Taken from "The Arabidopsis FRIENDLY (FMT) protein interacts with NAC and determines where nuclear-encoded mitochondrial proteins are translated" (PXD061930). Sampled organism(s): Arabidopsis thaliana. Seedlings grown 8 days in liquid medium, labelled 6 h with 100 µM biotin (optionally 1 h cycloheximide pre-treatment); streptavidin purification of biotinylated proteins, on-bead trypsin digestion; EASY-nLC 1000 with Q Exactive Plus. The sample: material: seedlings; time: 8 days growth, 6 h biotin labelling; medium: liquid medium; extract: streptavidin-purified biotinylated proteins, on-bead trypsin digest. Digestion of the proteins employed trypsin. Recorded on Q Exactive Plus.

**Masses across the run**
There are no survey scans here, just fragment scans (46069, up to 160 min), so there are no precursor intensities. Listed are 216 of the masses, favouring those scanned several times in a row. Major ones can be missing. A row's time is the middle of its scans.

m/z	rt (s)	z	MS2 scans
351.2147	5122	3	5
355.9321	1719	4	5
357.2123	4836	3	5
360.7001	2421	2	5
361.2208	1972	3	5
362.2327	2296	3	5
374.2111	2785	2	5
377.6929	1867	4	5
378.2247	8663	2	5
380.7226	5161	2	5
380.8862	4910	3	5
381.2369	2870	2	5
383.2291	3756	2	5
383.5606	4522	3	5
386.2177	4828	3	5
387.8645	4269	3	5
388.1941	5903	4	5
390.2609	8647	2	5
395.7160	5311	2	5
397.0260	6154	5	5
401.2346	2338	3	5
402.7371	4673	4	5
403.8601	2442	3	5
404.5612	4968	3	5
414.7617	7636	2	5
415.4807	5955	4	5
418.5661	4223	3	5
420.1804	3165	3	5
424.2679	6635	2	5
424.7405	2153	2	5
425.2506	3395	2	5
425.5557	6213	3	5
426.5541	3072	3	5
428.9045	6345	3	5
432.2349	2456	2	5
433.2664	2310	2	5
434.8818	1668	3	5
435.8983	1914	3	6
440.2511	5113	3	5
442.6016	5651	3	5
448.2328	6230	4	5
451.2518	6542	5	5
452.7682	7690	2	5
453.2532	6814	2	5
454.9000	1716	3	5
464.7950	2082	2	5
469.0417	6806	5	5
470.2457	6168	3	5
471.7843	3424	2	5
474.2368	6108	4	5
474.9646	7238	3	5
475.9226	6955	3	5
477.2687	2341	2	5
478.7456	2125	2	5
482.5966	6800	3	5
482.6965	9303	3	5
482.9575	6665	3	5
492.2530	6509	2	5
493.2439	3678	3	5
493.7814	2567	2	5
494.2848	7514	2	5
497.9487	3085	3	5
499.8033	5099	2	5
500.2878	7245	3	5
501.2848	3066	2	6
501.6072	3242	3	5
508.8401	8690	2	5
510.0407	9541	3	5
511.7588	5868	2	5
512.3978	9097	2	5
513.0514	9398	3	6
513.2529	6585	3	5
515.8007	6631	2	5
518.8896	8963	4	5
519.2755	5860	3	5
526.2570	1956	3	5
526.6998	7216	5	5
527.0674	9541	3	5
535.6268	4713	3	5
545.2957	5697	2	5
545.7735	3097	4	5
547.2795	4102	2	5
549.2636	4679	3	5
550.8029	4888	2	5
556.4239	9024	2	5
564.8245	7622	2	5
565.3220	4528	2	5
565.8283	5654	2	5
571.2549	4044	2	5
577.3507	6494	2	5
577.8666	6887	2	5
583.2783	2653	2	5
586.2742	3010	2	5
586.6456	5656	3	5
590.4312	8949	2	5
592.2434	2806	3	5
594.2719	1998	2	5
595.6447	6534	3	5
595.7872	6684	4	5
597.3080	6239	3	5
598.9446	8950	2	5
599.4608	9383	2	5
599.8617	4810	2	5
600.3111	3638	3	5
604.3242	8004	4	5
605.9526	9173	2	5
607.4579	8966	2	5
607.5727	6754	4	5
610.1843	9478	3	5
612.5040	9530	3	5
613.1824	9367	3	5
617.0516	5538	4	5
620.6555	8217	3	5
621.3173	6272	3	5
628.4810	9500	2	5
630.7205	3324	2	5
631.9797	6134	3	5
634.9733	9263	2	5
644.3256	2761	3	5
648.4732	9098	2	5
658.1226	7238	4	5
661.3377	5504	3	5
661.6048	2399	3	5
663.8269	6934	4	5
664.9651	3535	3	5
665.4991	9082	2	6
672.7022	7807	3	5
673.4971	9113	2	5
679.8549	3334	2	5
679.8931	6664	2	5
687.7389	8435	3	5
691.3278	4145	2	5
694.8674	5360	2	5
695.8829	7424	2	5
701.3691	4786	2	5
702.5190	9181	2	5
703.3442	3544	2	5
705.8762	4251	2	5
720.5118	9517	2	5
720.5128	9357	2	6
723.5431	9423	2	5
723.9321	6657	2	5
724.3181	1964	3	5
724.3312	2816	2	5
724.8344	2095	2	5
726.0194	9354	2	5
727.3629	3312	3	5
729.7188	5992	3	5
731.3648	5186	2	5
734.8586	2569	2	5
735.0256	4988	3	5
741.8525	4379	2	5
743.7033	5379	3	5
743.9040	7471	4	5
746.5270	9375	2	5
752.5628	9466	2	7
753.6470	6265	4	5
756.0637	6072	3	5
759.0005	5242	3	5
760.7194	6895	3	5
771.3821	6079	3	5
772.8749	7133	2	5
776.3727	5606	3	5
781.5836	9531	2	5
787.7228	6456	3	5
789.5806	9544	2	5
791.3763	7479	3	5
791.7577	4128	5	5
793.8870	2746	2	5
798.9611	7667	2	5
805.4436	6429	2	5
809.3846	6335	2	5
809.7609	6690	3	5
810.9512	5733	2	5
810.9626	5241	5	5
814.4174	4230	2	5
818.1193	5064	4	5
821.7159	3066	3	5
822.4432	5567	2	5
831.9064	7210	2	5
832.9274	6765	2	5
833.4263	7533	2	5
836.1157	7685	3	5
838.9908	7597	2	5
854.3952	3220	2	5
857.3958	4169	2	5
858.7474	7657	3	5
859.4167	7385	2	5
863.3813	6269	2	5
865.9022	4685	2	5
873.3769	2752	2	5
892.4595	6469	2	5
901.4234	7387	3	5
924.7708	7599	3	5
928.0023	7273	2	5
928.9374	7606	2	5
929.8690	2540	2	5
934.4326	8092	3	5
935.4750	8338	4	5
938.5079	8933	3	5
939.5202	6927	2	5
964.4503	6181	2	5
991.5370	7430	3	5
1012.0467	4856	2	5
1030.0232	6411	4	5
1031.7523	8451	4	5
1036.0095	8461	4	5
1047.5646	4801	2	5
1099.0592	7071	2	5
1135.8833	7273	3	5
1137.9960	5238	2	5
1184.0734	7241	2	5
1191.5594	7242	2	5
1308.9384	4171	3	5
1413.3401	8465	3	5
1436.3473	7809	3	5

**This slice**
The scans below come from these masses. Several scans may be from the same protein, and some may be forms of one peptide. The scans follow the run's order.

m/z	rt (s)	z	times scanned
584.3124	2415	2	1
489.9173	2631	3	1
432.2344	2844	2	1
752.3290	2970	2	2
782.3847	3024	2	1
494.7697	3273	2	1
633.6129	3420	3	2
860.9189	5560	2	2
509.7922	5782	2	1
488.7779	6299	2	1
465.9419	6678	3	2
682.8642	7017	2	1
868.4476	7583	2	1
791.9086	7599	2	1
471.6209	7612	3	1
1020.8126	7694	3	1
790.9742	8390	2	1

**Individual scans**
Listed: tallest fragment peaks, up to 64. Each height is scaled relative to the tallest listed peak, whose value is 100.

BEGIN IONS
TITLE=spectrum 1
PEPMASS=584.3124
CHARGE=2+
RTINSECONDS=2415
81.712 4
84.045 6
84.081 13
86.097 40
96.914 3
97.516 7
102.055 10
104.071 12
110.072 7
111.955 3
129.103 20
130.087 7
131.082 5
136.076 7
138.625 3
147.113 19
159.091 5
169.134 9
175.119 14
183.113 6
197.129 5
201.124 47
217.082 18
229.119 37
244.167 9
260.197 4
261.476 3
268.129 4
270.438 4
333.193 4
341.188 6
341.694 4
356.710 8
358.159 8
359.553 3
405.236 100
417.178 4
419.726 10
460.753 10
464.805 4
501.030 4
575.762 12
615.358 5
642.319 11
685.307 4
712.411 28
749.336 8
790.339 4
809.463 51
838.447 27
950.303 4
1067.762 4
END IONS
Candidate: DLEPPSQRPK at M+1 (very strong)
From: At5g22100 (At5g22120, Q9C576)
Peak annotations:
immonium E-H2O	84.045
immonium K-NH3	84.081
immonium L/I	86.097
immonium E	102.055
y1-H2O	129.103
y1-NH3	130.087
y1	147.113
a2	201.124
b2	229.119
y2	244.167
y6(2+)	356.710
b3	358.159
y7(2+)	405.236
y8-H2O(2+)	460.753
y5	615.358
y6	712.411
y7	809.463

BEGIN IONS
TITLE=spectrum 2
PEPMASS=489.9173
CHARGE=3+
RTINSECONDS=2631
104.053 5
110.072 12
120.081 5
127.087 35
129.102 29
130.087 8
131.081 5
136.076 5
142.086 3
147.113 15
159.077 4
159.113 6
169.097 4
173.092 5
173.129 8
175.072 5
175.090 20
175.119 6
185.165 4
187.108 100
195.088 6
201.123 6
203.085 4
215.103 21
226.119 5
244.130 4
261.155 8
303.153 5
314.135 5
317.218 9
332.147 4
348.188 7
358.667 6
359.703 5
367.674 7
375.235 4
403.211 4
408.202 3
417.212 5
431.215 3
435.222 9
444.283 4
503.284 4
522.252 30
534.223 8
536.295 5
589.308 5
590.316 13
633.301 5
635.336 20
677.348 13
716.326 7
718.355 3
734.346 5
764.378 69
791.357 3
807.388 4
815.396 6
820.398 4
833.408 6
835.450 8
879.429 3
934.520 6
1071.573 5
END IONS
Candidate: AMGHHVTVISSSNK (very strong)
From: Cinnamyl alcohol dehydrogenase 5 (CAD5, O49482)
Peak annotations:
immonium M	104.053
immonium H	110.072
y1-H2O	129.102
y1-NH3	130.087
y2(2+)	131.081
y1	147.113
a2	175.090
b2	203.085
y2-NH3	244.130
y2	261.155
int(GHH)	332.147
y3	348.188
b7-H2O(2+)	358.667
b7(2+)	367.674
b8-H2O(2+)	408.202
b8(2+)	417.212
int(GHHV)	431.215
y4	435.222
y5	522.252
b5	534.223
y10(2+)	536.295
b6	633.301
y6	635.336
b7-H2O	716.326
b7	734.346
b8-H2O	815.396
b8	833.408
y8	835.450
y9	934.520
y10	1071.573
Probably mixed in: DVSSSADGLK (2+), giving b2 215.103, y3 317.218, y5 503.284, y6 590.316, y7 677.348, y8 764.378

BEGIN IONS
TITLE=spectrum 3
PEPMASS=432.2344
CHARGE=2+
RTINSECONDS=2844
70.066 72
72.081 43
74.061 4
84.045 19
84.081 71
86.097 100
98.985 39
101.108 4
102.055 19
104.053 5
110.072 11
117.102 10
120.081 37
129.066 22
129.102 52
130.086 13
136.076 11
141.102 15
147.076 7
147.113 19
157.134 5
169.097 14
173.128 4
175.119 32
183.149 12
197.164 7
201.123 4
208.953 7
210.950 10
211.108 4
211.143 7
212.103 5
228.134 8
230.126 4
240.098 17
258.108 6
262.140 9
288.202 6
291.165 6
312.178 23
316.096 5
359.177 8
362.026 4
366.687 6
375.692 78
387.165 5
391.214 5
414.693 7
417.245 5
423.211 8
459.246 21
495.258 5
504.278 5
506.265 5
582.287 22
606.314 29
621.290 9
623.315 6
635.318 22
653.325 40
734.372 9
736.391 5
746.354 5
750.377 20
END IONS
Candidate: LPASGFGSK (very strong)
From: At5g22100 (At5g22120, Q9C576)
Peak annotations:
immonium P	70.066
immonium K-NH3	84.081
immonium L/I	86.097
immonium K	101.108
immonium F	120.081
y1-H2O	129.102
y1-NH3	130.086
int(PA-CO)	141.102
y1	147.113
int(PA)	169.097
a2	183.149
y4-NH3(2+)	211.108
b2	211.143
y3	291.165
y8-H2O(2+)	366.687
y8(2+)	375.692
y5	495.258
y6	582.287
y7-H2O	635.318
y7	653.325
y8	750.377

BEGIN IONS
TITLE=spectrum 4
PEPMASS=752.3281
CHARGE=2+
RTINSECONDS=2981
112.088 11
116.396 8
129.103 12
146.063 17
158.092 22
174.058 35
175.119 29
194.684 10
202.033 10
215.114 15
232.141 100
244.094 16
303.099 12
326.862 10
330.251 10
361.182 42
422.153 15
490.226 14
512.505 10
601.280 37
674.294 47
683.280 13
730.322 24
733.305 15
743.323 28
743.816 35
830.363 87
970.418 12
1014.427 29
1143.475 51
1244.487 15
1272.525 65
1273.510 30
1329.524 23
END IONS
Candidate: [Acetyl]-MENTRPNEEEGR (very strong)
From: At5g22100 (At5g22120, Q9C576)
Peak annotations:
immonium R-NH3	112.088
a1	146.063
y1-NH3	158.092
b1	174.058
y1	175.119
y2-NH3	215.114
y2	232.141
int(EN)	244.094
b2	303.099
y3	361.182
y4	490.226
y10(2+)	601.280
b5	674.294
y6	733.305
precursor-H2O(2+)	743.323
precursor-NH3(2+)	743.816
y7	830.363
b8	1014.427
b9	1143.475
b10	1272.525
b11	1329.524

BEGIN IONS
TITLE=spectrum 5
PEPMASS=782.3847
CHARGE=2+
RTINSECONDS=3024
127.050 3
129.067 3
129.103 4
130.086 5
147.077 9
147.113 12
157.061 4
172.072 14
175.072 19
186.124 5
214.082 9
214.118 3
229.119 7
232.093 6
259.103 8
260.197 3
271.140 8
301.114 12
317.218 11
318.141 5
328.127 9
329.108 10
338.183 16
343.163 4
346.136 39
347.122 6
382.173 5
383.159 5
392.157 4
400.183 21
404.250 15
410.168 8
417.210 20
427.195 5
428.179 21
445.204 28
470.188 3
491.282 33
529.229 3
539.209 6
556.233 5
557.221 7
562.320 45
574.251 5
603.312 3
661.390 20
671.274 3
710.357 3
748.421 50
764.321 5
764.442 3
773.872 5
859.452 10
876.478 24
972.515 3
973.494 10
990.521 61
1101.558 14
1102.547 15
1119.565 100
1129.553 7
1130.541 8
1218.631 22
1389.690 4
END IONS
Candidate: SSGNVENQSVASSGLK (very strong)
From: At5g22100 (At5g22120, Q9C576)
Peak annotations:
y1-H2O	129.103
y1-NH3	130.086
a2	147.077
y1	147.113
b2-H2O	157.061
int(GN)	172.072
b2	175.072
int(NV-CO)	186.124
b3-H2O	214.082
int(NV)	214.118
int(VE)	229.119
b3	232.093
int(SGN)	259.103
y2	260.197
int(GNV)	271.140
y3	317.218
a4	318.141
b4-H2O	328.127
b4-NH3	329.108
int(NVE)	343.163
b4	346.136
int(GNVE)	400.183
y4	404.250
a5	417.210
b5-H2O	427.195
b5-NH3	428.179
b5	445.204
y5	491.282
b6-H2O	556.233
b6-NH3	557.221
y6	562.320
b6	574.251
y7	661.390
y8	748.421
precursor-NH3(2+)	773.872
y9-NH3	859.452
y9	876.478
y10-H2O	972.515
y10-NH3	973.494
y10	990.521
y11-H2O	1101.558
y11-NH3	1102.547
y11	1119.565
y12	1218.631
y14	1389.690

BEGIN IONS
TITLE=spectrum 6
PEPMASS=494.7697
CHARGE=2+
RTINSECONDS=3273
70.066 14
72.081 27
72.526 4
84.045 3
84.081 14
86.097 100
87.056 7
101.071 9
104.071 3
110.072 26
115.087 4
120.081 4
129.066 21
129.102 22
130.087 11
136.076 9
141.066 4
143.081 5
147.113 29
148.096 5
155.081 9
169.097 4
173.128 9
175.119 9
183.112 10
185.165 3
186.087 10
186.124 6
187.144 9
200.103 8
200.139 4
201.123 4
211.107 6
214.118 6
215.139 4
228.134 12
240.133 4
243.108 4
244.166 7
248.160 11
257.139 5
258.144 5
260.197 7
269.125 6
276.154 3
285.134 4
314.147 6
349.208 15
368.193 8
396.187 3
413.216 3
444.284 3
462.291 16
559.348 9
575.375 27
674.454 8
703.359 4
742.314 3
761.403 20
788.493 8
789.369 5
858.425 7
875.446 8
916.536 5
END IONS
Candidate: LNSDGEILK (very strong)
From: 2-oxoadipate dioxygenase/decarboxylase (AT9943_LOCUS2270, A0A7G2DTF4)
Peak annotations:
immonium E-H2O	84.045
immonium K-NH3	84.081
immonium L/I	86.097
immonium N	87.056
y1-H2O	129.102
y1-NH3	130.087
y1	147.113
a2	200.139
b2-NH3	211.107
b2	228.134
y2	260.197
y5	559.348
y7	761.403
y8-NH3	858.425
y8	875.446
Probably mixed in: AGANVILTTK (2+), giving b2 129.066, b3 200.103, y2 248.160, b4 314.147, y3 349.208, b5 413.216, y4 462.291, y5 575.375, y7 788.493

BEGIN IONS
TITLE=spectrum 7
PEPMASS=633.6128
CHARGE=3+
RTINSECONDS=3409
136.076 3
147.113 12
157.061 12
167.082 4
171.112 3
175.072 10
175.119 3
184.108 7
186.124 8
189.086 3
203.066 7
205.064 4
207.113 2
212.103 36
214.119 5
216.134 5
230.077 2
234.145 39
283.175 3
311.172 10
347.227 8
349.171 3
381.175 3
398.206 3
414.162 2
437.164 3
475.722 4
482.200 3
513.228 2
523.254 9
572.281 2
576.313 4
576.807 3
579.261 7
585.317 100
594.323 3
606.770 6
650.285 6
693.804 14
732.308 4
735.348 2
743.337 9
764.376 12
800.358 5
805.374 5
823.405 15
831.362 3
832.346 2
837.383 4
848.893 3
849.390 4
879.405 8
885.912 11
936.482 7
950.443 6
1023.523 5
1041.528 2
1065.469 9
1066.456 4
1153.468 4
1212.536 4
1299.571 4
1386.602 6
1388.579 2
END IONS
Candidate: SDPNVSSFDADGKTEDSK (very strong)
From: At5g22100 (At5g22120, Q9C576)
Peak annotations:
y1	147.113
a2	175.072
b2	203.066
y2-H2O	216.134
y2	234.145
int(PNV)	311.172
y3	349.171
int(PNVS)	398.206
b4	414.162
int(SSFD)	437.164
y9(2+)	475.722
b5	513.228
y5	579.261
y11(2+)	606.770
y12(2+)	650.285
y13(2+)	693.804
y14(2+)	743.337
y7	764.376
y15(2+)	800.358
y16(2+)	848.893
y16(2+)+i	849.390
y8	879.405
y9	950.443
y10	1065.469
y11	1212.536
y12	1299.571
y13	1386.602

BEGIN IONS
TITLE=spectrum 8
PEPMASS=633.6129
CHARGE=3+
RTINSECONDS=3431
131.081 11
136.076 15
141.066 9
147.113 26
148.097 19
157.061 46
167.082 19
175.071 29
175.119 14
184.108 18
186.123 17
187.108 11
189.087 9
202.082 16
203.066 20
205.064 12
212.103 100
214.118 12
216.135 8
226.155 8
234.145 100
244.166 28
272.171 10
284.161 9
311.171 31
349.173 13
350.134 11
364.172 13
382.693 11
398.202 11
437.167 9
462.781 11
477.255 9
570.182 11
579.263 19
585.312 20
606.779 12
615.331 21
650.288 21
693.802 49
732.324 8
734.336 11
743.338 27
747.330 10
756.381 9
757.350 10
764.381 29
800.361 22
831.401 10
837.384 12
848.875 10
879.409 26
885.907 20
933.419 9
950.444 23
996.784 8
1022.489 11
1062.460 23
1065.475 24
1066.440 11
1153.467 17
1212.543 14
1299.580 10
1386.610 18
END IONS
Same precursor as scan 7 and at about the same time. The peaks in common include that scan's y11(2+), y12, y12(2+), y13, y13(2+), y14(2+), y15(2+) and y16(2+).
Candidate: SDPNVSSFDADGKTEDSK (very strong)
From: At5g22100 (At5g22120, Q9C576)
Peak annotations:
y1	147.113
a2	175.071
int(PN-CO)	184.108
int(GK)	186.123
int(VS)	187.108
b2	203.066
int(PN)	212.103
int(NV)	214.118
y2-H2O	216.135
y2	234.145
int(PNV)	311.171
y3	349.173
int(SFD)	350.134
y7(2+)	382.693
int(PNVS)	398.202
int(SSFD)	437.167
y5	579.263
y11(2+)	606.779
y12(2+)	650.288
y13(2+)	693.802
y14-H2O(2+)	734.336
y14(2+)	743.338
y7	764.381
y15(2+)	800.361
y16(2+)	848.875
y8	879.409
y9-NH3	933.419
y9	950.444
y10	1065.475
y11	1212.543
y12	1299.580
y13	1386.610

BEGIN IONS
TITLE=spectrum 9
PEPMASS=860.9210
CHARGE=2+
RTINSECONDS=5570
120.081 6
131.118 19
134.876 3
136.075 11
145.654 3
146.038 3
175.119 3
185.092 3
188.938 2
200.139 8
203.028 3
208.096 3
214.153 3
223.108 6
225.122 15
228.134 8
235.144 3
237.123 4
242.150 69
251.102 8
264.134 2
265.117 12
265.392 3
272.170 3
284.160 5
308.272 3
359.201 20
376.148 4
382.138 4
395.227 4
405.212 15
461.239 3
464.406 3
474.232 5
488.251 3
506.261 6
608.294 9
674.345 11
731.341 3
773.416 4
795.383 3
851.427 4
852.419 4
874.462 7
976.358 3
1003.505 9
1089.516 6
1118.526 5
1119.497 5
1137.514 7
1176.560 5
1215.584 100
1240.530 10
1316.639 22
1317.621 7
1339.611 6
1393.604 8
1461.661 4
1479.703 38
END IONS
Candidate: LQYTPDETVSLDSPR (very strong)
From: Scarecrow-like protein 11 (SCL11, Q9LTI5)
Peak annotations:
immonium Y	136.075
y1	175.119
int(SP)	185.092
a2	214.153
b2-NH3	225.122
int(YT-CO)	237.123
b2	242.150
int(YT)	265.117
y2	272.170
y3	359.201
b3	405.212
y4	474.232
b4-H2O	488.251
b4	506.261
y11(2+)	608.294
y6	674.345
y13-H2O(2+)	731.341
y7	773.416
y14-H2O(2+)	795.383
precursor-NH3(2+)	852.419
y8	874.462
y9	1003.505
y10	1118.526
y11	1215.584
y12	1316.639
y13	1479.703

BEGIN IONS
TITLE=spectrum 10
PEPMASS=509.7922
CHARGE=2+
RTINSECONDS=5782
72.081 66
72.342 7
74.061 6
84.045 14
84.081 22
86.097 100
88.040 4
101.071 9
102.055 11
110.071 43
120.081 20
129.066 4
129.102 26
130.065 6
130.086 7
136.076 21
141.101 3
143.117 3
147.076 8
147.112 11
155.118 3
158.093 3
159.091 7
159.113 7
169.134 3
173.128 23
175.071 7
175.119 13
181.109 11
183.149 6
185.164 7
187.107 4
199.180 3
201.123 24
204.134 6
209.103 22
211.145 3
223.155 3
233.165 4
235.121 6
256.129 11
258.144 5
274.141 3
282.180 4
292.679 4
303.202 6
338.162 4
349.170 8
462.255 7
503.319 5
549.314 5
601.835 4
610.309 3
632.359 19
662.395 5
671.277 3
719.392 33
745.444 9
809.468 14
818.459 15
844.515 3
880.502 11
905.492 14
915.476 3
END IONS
Candidate: LSVSGLLSDK (very strong)
From: GRR1-like protein 1 (GRH1, Q9ZR12)
Peak annotations:
immonium V	72.081
immonium K-NH3	84.081
immonium L/I	86.097
immonium D	88.040
y1-H2O	129.102
y1-NH3	130.086
y1	147.112
int(SV-CO)	159.113
a2	173.128
int(SV)	187.107
b2	201.123
int(SGL)	258.144
b3-H2O	282.180
y3	349.170
y4	462.255
y6	632.359
y7	719.392
y8	818.459
y9	905.492
Probably mixed in: SSVLESIVGK (2+), giving b2 175.071, y2 204.134, b3 274.141, y3 303.202, y5 503.319, y7 745.444, y8 844.515

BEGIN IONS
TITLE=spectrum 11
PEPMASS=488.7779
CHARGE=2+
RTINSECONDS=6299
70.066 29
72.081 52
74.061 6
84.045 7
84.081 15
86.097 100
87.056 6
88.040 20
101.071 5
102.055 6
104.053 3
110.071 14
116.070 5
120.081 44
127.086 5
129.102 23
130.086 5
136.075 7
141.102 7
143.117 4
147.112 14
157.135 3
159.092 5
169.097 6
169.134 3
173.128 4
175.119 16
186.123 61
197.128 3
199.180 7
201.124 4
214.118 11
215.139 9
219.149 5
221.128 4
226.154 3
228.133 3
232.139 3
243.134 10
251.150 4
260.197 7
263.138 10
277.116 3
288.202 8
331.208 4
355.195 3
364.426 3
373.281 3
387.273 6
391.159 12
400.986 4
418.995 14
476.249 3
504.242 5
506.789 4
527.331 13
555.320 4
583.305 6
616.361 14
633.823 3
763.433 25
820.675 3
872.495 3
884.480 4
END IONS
Candidate: NVFENILK (strong)
From: 2-oxoadipate dioxygenase/decarboxylase (AT9943_LOCUS2270, A0A7G2DTF4)
Peak annotations:
immonium V	72.081
immonium E-H2O	84.045
immonium K-NH3	84.081
immonium L/I	86.097
a1	87.056
immonium E	102.055
immonium F	120.081
y1-H2O	129.102
y1-NH3	130.086
y1	147.112
a2	186.123
b2	214.118
int(NI)	228.133
y2	260.197
int(FE)	277.116
y3	373.281
int(FEN)	391.159
int(FENI)	504.242
y5	616.361
y6	763.433

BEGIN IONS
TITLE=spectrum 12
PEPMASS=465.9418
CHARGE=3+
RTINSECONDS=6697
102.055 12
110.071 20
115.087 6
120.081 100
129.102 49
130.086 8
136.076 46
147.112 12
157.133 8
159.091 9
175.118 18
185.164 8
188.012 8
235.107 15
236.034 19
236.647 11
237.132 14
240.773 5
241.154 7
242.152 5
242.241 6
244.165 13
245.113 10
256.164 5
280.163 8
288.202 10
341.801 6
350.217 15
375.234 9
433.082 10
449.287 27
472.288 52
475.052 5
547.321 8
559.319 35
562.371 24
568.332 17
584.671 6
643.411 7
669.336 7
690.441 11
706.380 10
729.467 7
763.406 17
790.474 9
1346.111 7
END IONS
Candidate: HVLVLAGFSPSLR (very strong)
From: At5g22100 (At5g22120, Q9C576)
Peak annotations:
immonium H	110.071
immonium F	120.081
y1	175.118
int(FS)	235.107
y4(2+)	236.647
b2	237.132
y5(2+)	280.163
y2	288.202
b3	350.217
y3	375.234
b4	449.287
y4	472.288
y5	559.319
b5	562.371
y6	706.380
y7	763.406

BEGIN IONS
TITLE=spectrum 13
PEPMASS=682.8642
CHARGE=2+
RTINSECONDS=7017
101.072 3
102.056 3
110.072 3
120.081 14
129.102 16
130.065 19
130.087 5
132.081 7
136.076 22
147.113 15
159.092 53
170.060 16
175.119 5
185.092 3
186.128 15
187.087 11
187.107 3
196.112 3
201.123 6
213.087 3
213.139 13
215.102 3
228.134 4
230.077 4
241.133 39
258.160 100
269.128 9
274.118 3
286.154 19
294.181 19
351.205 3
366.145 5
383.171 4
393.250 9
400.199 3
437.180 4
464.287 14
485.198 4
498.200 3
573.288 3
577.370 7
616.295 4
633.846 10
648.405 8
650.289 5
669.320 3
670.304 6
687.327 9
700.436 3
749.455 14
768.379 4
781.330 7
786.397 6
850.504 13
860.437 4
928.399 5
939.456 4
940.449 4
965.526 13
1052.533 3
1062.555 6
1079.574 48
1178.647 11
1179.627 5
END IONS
Candidate: WVNDTTALAVFK (very strong)
From: At5g22100 (At5g22120, Q9C576)
Peak annotations:
immonium F	120.081
y1-H2O	129.102
y1-NH3	130.087
y1	147.113
immonium W	159.092
int(ND)	230.077
a2	258.160
b2	286.154
y2	294.181
b3-NH3	383.171
y3	393.250
b3	400.199
y4	464.287
b4-NH3	498.200
y5	577.370
y6	648.405
y7	749.455
y8	850.504
y9	965.526
y10-NH3	1062.555
y10	1079.574
y11	1178.647

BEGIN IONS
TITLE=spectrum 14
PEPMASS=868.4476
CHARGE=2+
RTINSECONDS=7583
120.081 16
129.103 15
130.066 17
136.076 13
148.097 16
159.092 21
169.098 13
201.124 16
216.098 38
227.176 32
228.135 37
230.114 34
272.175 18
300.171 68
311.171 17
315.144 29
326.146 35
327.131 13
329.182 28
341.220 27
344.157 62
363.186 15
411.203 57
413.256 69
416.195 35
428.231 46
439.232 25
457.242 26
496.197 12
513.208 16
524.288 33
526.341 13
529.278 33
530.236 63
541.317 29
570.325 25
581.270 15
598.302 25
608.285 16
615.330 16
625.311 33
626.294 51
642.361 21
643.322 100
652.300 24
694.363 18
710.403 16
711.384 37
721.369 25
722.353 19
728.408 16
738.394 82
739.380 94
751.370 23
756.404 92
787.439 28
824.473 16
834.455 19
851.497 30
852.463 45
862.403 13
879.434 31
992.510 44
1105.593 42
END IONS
Candidate: VSEDSLLLQVSAMSEK (strong)
From: a variant or close relative of 2-oxoadipate dioxygenase/decarboxylase (AT9943_LOCUS2270, A0A7G2DTF4)
Peak annotations:
y1-H2O	129.103
b2-H2O	169.098
y3	363.186
y6	652.300
y7	751.370
y8-NH3	862.403
y8	879.434
y9	992.510
y10	1105.593

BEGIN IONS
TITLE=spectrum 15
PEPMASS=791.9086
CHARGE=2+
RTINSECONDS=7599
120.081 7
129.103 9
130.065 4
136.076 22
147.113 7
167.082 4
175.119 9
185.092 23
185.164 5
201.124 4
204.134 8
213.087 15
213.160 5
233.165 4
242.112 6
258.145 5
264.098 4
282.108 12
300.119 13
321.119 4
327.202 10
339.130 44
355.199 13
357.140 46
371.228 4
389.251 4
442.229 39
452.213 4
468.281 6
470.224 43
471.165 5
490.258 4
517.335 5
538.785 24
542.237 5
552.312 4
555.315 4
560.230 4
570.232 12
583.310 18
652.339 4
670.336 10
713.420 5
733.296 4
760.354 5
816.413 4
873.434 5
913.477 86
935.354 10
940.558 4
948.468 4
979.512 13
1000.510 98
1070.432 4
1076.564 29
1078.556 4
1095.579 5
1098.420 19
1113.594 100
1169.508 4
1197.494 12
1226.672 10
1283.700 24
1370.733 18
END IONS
Candidate: DPSGILSPYTYTLR (very strong)
From: Cinnamyl alcohol dehydrogenase 5 (CAD5, O49482)
Peak annotations:
immonium Y	136.076
y1	175.119
a2	185.092
int(LS)	201.124
b2	213.087
int(PSG)	242.112
int(SGI)	258.145
b3-H2O	282.108
b3	300.119
b4-H2O	339.130
int(PSGI)	355.199
b4	357.140
int(SGIL)	371.228
y3	389.251
a5	442.229
b5-H2O	452.213
int(PSGIL)	468.281
b5	470.224
y4	552.312
a6	555.315
b6	583.310
b7	670.336
y7	913.477
y8	1000.510
y9-H2O	1095.579
y9	1113.594
y10	1226.672
y11	1283.700
y12	1370.733

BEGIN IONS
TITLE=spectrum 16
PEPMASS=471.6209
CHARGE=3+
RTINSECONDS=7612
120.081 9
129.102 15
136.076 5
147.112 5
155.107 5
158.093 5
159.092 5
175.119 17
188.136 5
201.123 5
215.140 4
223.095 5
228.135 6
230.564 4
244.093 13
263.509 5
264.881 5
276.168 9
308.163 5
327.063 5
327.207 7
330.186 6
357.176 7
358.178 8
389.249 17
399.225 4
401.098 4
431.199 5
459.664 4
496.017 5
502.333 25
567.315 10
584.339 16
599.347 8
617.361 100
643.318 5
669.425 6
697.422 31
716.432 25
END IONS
Candidate: VKEINIVDLLTR (very strong)
From: hypothetical protein (AT9943_LOCUS6838, A0A7G2E6M3)
Peak annotations:
y1-NH3	158.093
y1	175.119
int(LT)	215.140
int(IN)	228.135
y2	276.168
int(EIN)	357.176
y3	389.249
y4	502.333
b5-NH3	567.315
b5	584.339
y5-H2O	599.347
y5	617.361
a6	669.425
b6	697.422
y6	716.432

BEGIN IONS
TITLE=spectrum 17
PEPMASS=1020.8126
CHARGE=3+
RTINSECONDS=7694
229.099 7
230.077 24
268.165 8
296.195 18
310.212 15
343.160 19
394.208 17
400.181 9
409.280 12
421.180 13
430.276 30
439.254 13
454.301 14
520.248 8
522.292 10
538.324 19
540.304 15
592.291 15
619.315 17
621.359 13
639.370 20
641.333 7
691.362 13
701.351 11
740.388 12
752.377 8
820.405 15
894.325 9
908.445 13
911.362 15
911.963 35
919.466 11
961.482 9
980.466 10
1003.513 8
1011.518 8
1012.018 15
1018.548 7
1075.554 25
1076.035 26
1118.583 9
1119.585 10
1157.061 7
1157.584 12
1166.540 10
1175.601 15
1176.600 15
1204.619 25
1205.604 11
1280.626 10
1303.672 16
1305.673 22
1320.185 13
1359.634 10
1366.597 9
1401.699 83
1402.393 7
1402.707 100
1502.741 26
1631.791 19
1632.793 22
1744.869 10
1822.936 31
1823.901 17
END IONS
Candidate: NDLGM[Oxidation]SNYPMVPGHEVVGEVVEVGSDVSK (very strong)
From: Cinnamyl alcohol dehydrogenase 5 (CAD5, O49482)
Peak annotations:
b2	230.077
b3	343.160
b4	400.181
int(PGHE)	421.180
int(PGHEV)	520.248
y6	592.291
int(PGHEVV)	619.315
y7	691.362
y8	820.405
b8-NH3	894.325
b8	911.362
y18(2+)	911.963
y9	919.466
y19(2+)	961.482
y10	1018.548
y21(2+)	1075.554
y22(2+)	1157.061
y12	1204.619
y23-NH3(2+)	1205.604
y13	1303.672
y26(2+)	1359.634
y18	1822.936

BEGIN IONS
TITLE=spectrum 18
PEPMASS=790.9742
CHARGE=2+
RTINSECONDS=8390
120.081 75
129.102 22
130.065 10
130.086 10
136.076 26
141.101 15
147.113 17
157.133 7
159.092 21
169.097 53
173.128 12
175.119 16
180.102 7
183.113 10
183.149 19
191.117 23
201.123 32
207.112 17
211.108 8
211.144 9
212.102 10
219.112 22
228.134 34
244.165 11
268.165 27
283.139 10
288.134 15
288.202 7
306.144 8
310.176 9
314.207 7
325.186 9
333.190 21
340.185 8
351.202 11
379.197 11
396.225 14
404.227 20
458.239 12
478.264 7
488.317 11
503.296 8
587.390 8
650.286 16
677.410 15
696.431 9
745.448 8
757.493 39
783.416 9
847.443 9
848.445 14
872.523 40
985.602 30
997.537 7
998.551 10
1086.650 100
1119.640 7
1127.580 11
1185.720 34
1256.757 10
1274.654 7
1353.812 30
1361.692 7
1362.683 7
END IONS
Candidate: LNPAVTLDGLVSLLR (very strong)
From: GRR1-like protein 1 (GRH1, Q9ZR12)
Peak annotations:
y1	175.119
b2-NH3	211.108
b2	228.134
int(PAV)	268.165
int(NPA)	283.139
y2	288.202
int(VTL)	314.207
b3	325.186
b4-NH3	379.197
b4	396.225
b5-NH3	478.264
y4	488.317
y5	587.390
y13(2+)	677.410
y7	757.493
y8	872.523
y9	985.602
y10	1086.650
y11	1185.720
y12	1256.757
y13	1353.812

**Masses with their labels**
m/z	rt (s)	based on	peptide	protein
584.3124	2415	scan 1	DLEPPSQRPK at M+1	At5g22100 (Q9C576)
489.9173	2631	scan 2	AMGHHVTVISSSNK	CAD5
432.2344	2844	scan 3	LPASGFGSK	At5g22100 (Q9C576)
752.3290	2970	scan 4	[Acetyl]-MENTRPNEEEGR	At5g22100 (Q9C576)
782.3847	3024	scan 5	SSGNVENQSVASSGLK	At5g22100 (Q9C576)
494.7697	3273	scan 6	LNSDGEILK	2-oxoadipate dioxygenase/decarboxylase (A0A7G2DTF4)
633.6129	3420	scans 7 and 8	SDPNVSSFDADGKTEDSK	At5g22100 (Q9C576)
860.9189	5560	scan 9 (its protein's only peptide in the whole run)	LQYTPDETVSLDSPR	SCL11 (rests on one peptide)
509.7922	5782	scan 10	LSVSGLLSDK	GRH1
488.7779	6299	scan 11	NVFENILK	2-oxoadipate dioxygenase/decarboxylase (A0A7G2DTF4)
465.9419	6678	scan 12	HVLVLAGFSPSLR	At5g22100 (Q9C576)
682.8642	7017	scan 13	WVNDTTALAVFK	At5g22100 (Q9C576)
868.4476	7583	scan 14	VSEDSLLLQVSAMSEK	a variant or close relative of 2-oxoadipate dioxygenase/decarboxylase (A0A7G2DTF4)
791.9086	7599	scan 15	DPSGILSPYTYTLR	CAD5
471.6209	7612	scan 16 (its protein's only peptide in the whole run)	VKEINIVDLLTR	hypothetical protein (A0A7G2E6M3) (rests on one peptide)
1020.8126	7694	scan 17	NDLGM[Oxidation]SNYPMVPGHEVVGEVVEVGSDVSK	CAD5
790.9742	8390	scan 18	LNPAVTLDGLVSLLR	GRH1

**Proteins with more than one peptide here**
- Scans 1, 3, 4, 5, 7, 8, 12 and 13: 7 peptides of At5g22100 (At5g22120, Q9C576). These scans cover residues 1-12, 108-141, 244-256, 276-287, 322-331 and 349-357 of its 383 residues.
- Scans 2, 15 and 17: 3 peptides of Cinnamyl alcohol dehydrogenase 5 (CAD5, O49482). These scans cover residues 17-30, 56-84 and 202-215 of its 357 residues.
- Scans 6, 11 and 14: 3 peptides of 2-oxoadipate dioxygenase/decarboxylase (AT9943_LOCUS2270, A0A7G2DTF4) or of its close relatives.
- Scans 10 and 18: 2 peptides of GRR1-like protein 1 (GRH1, Q9ZR12). These scans cover residues 214-228 and 433-442 of its 585 residues.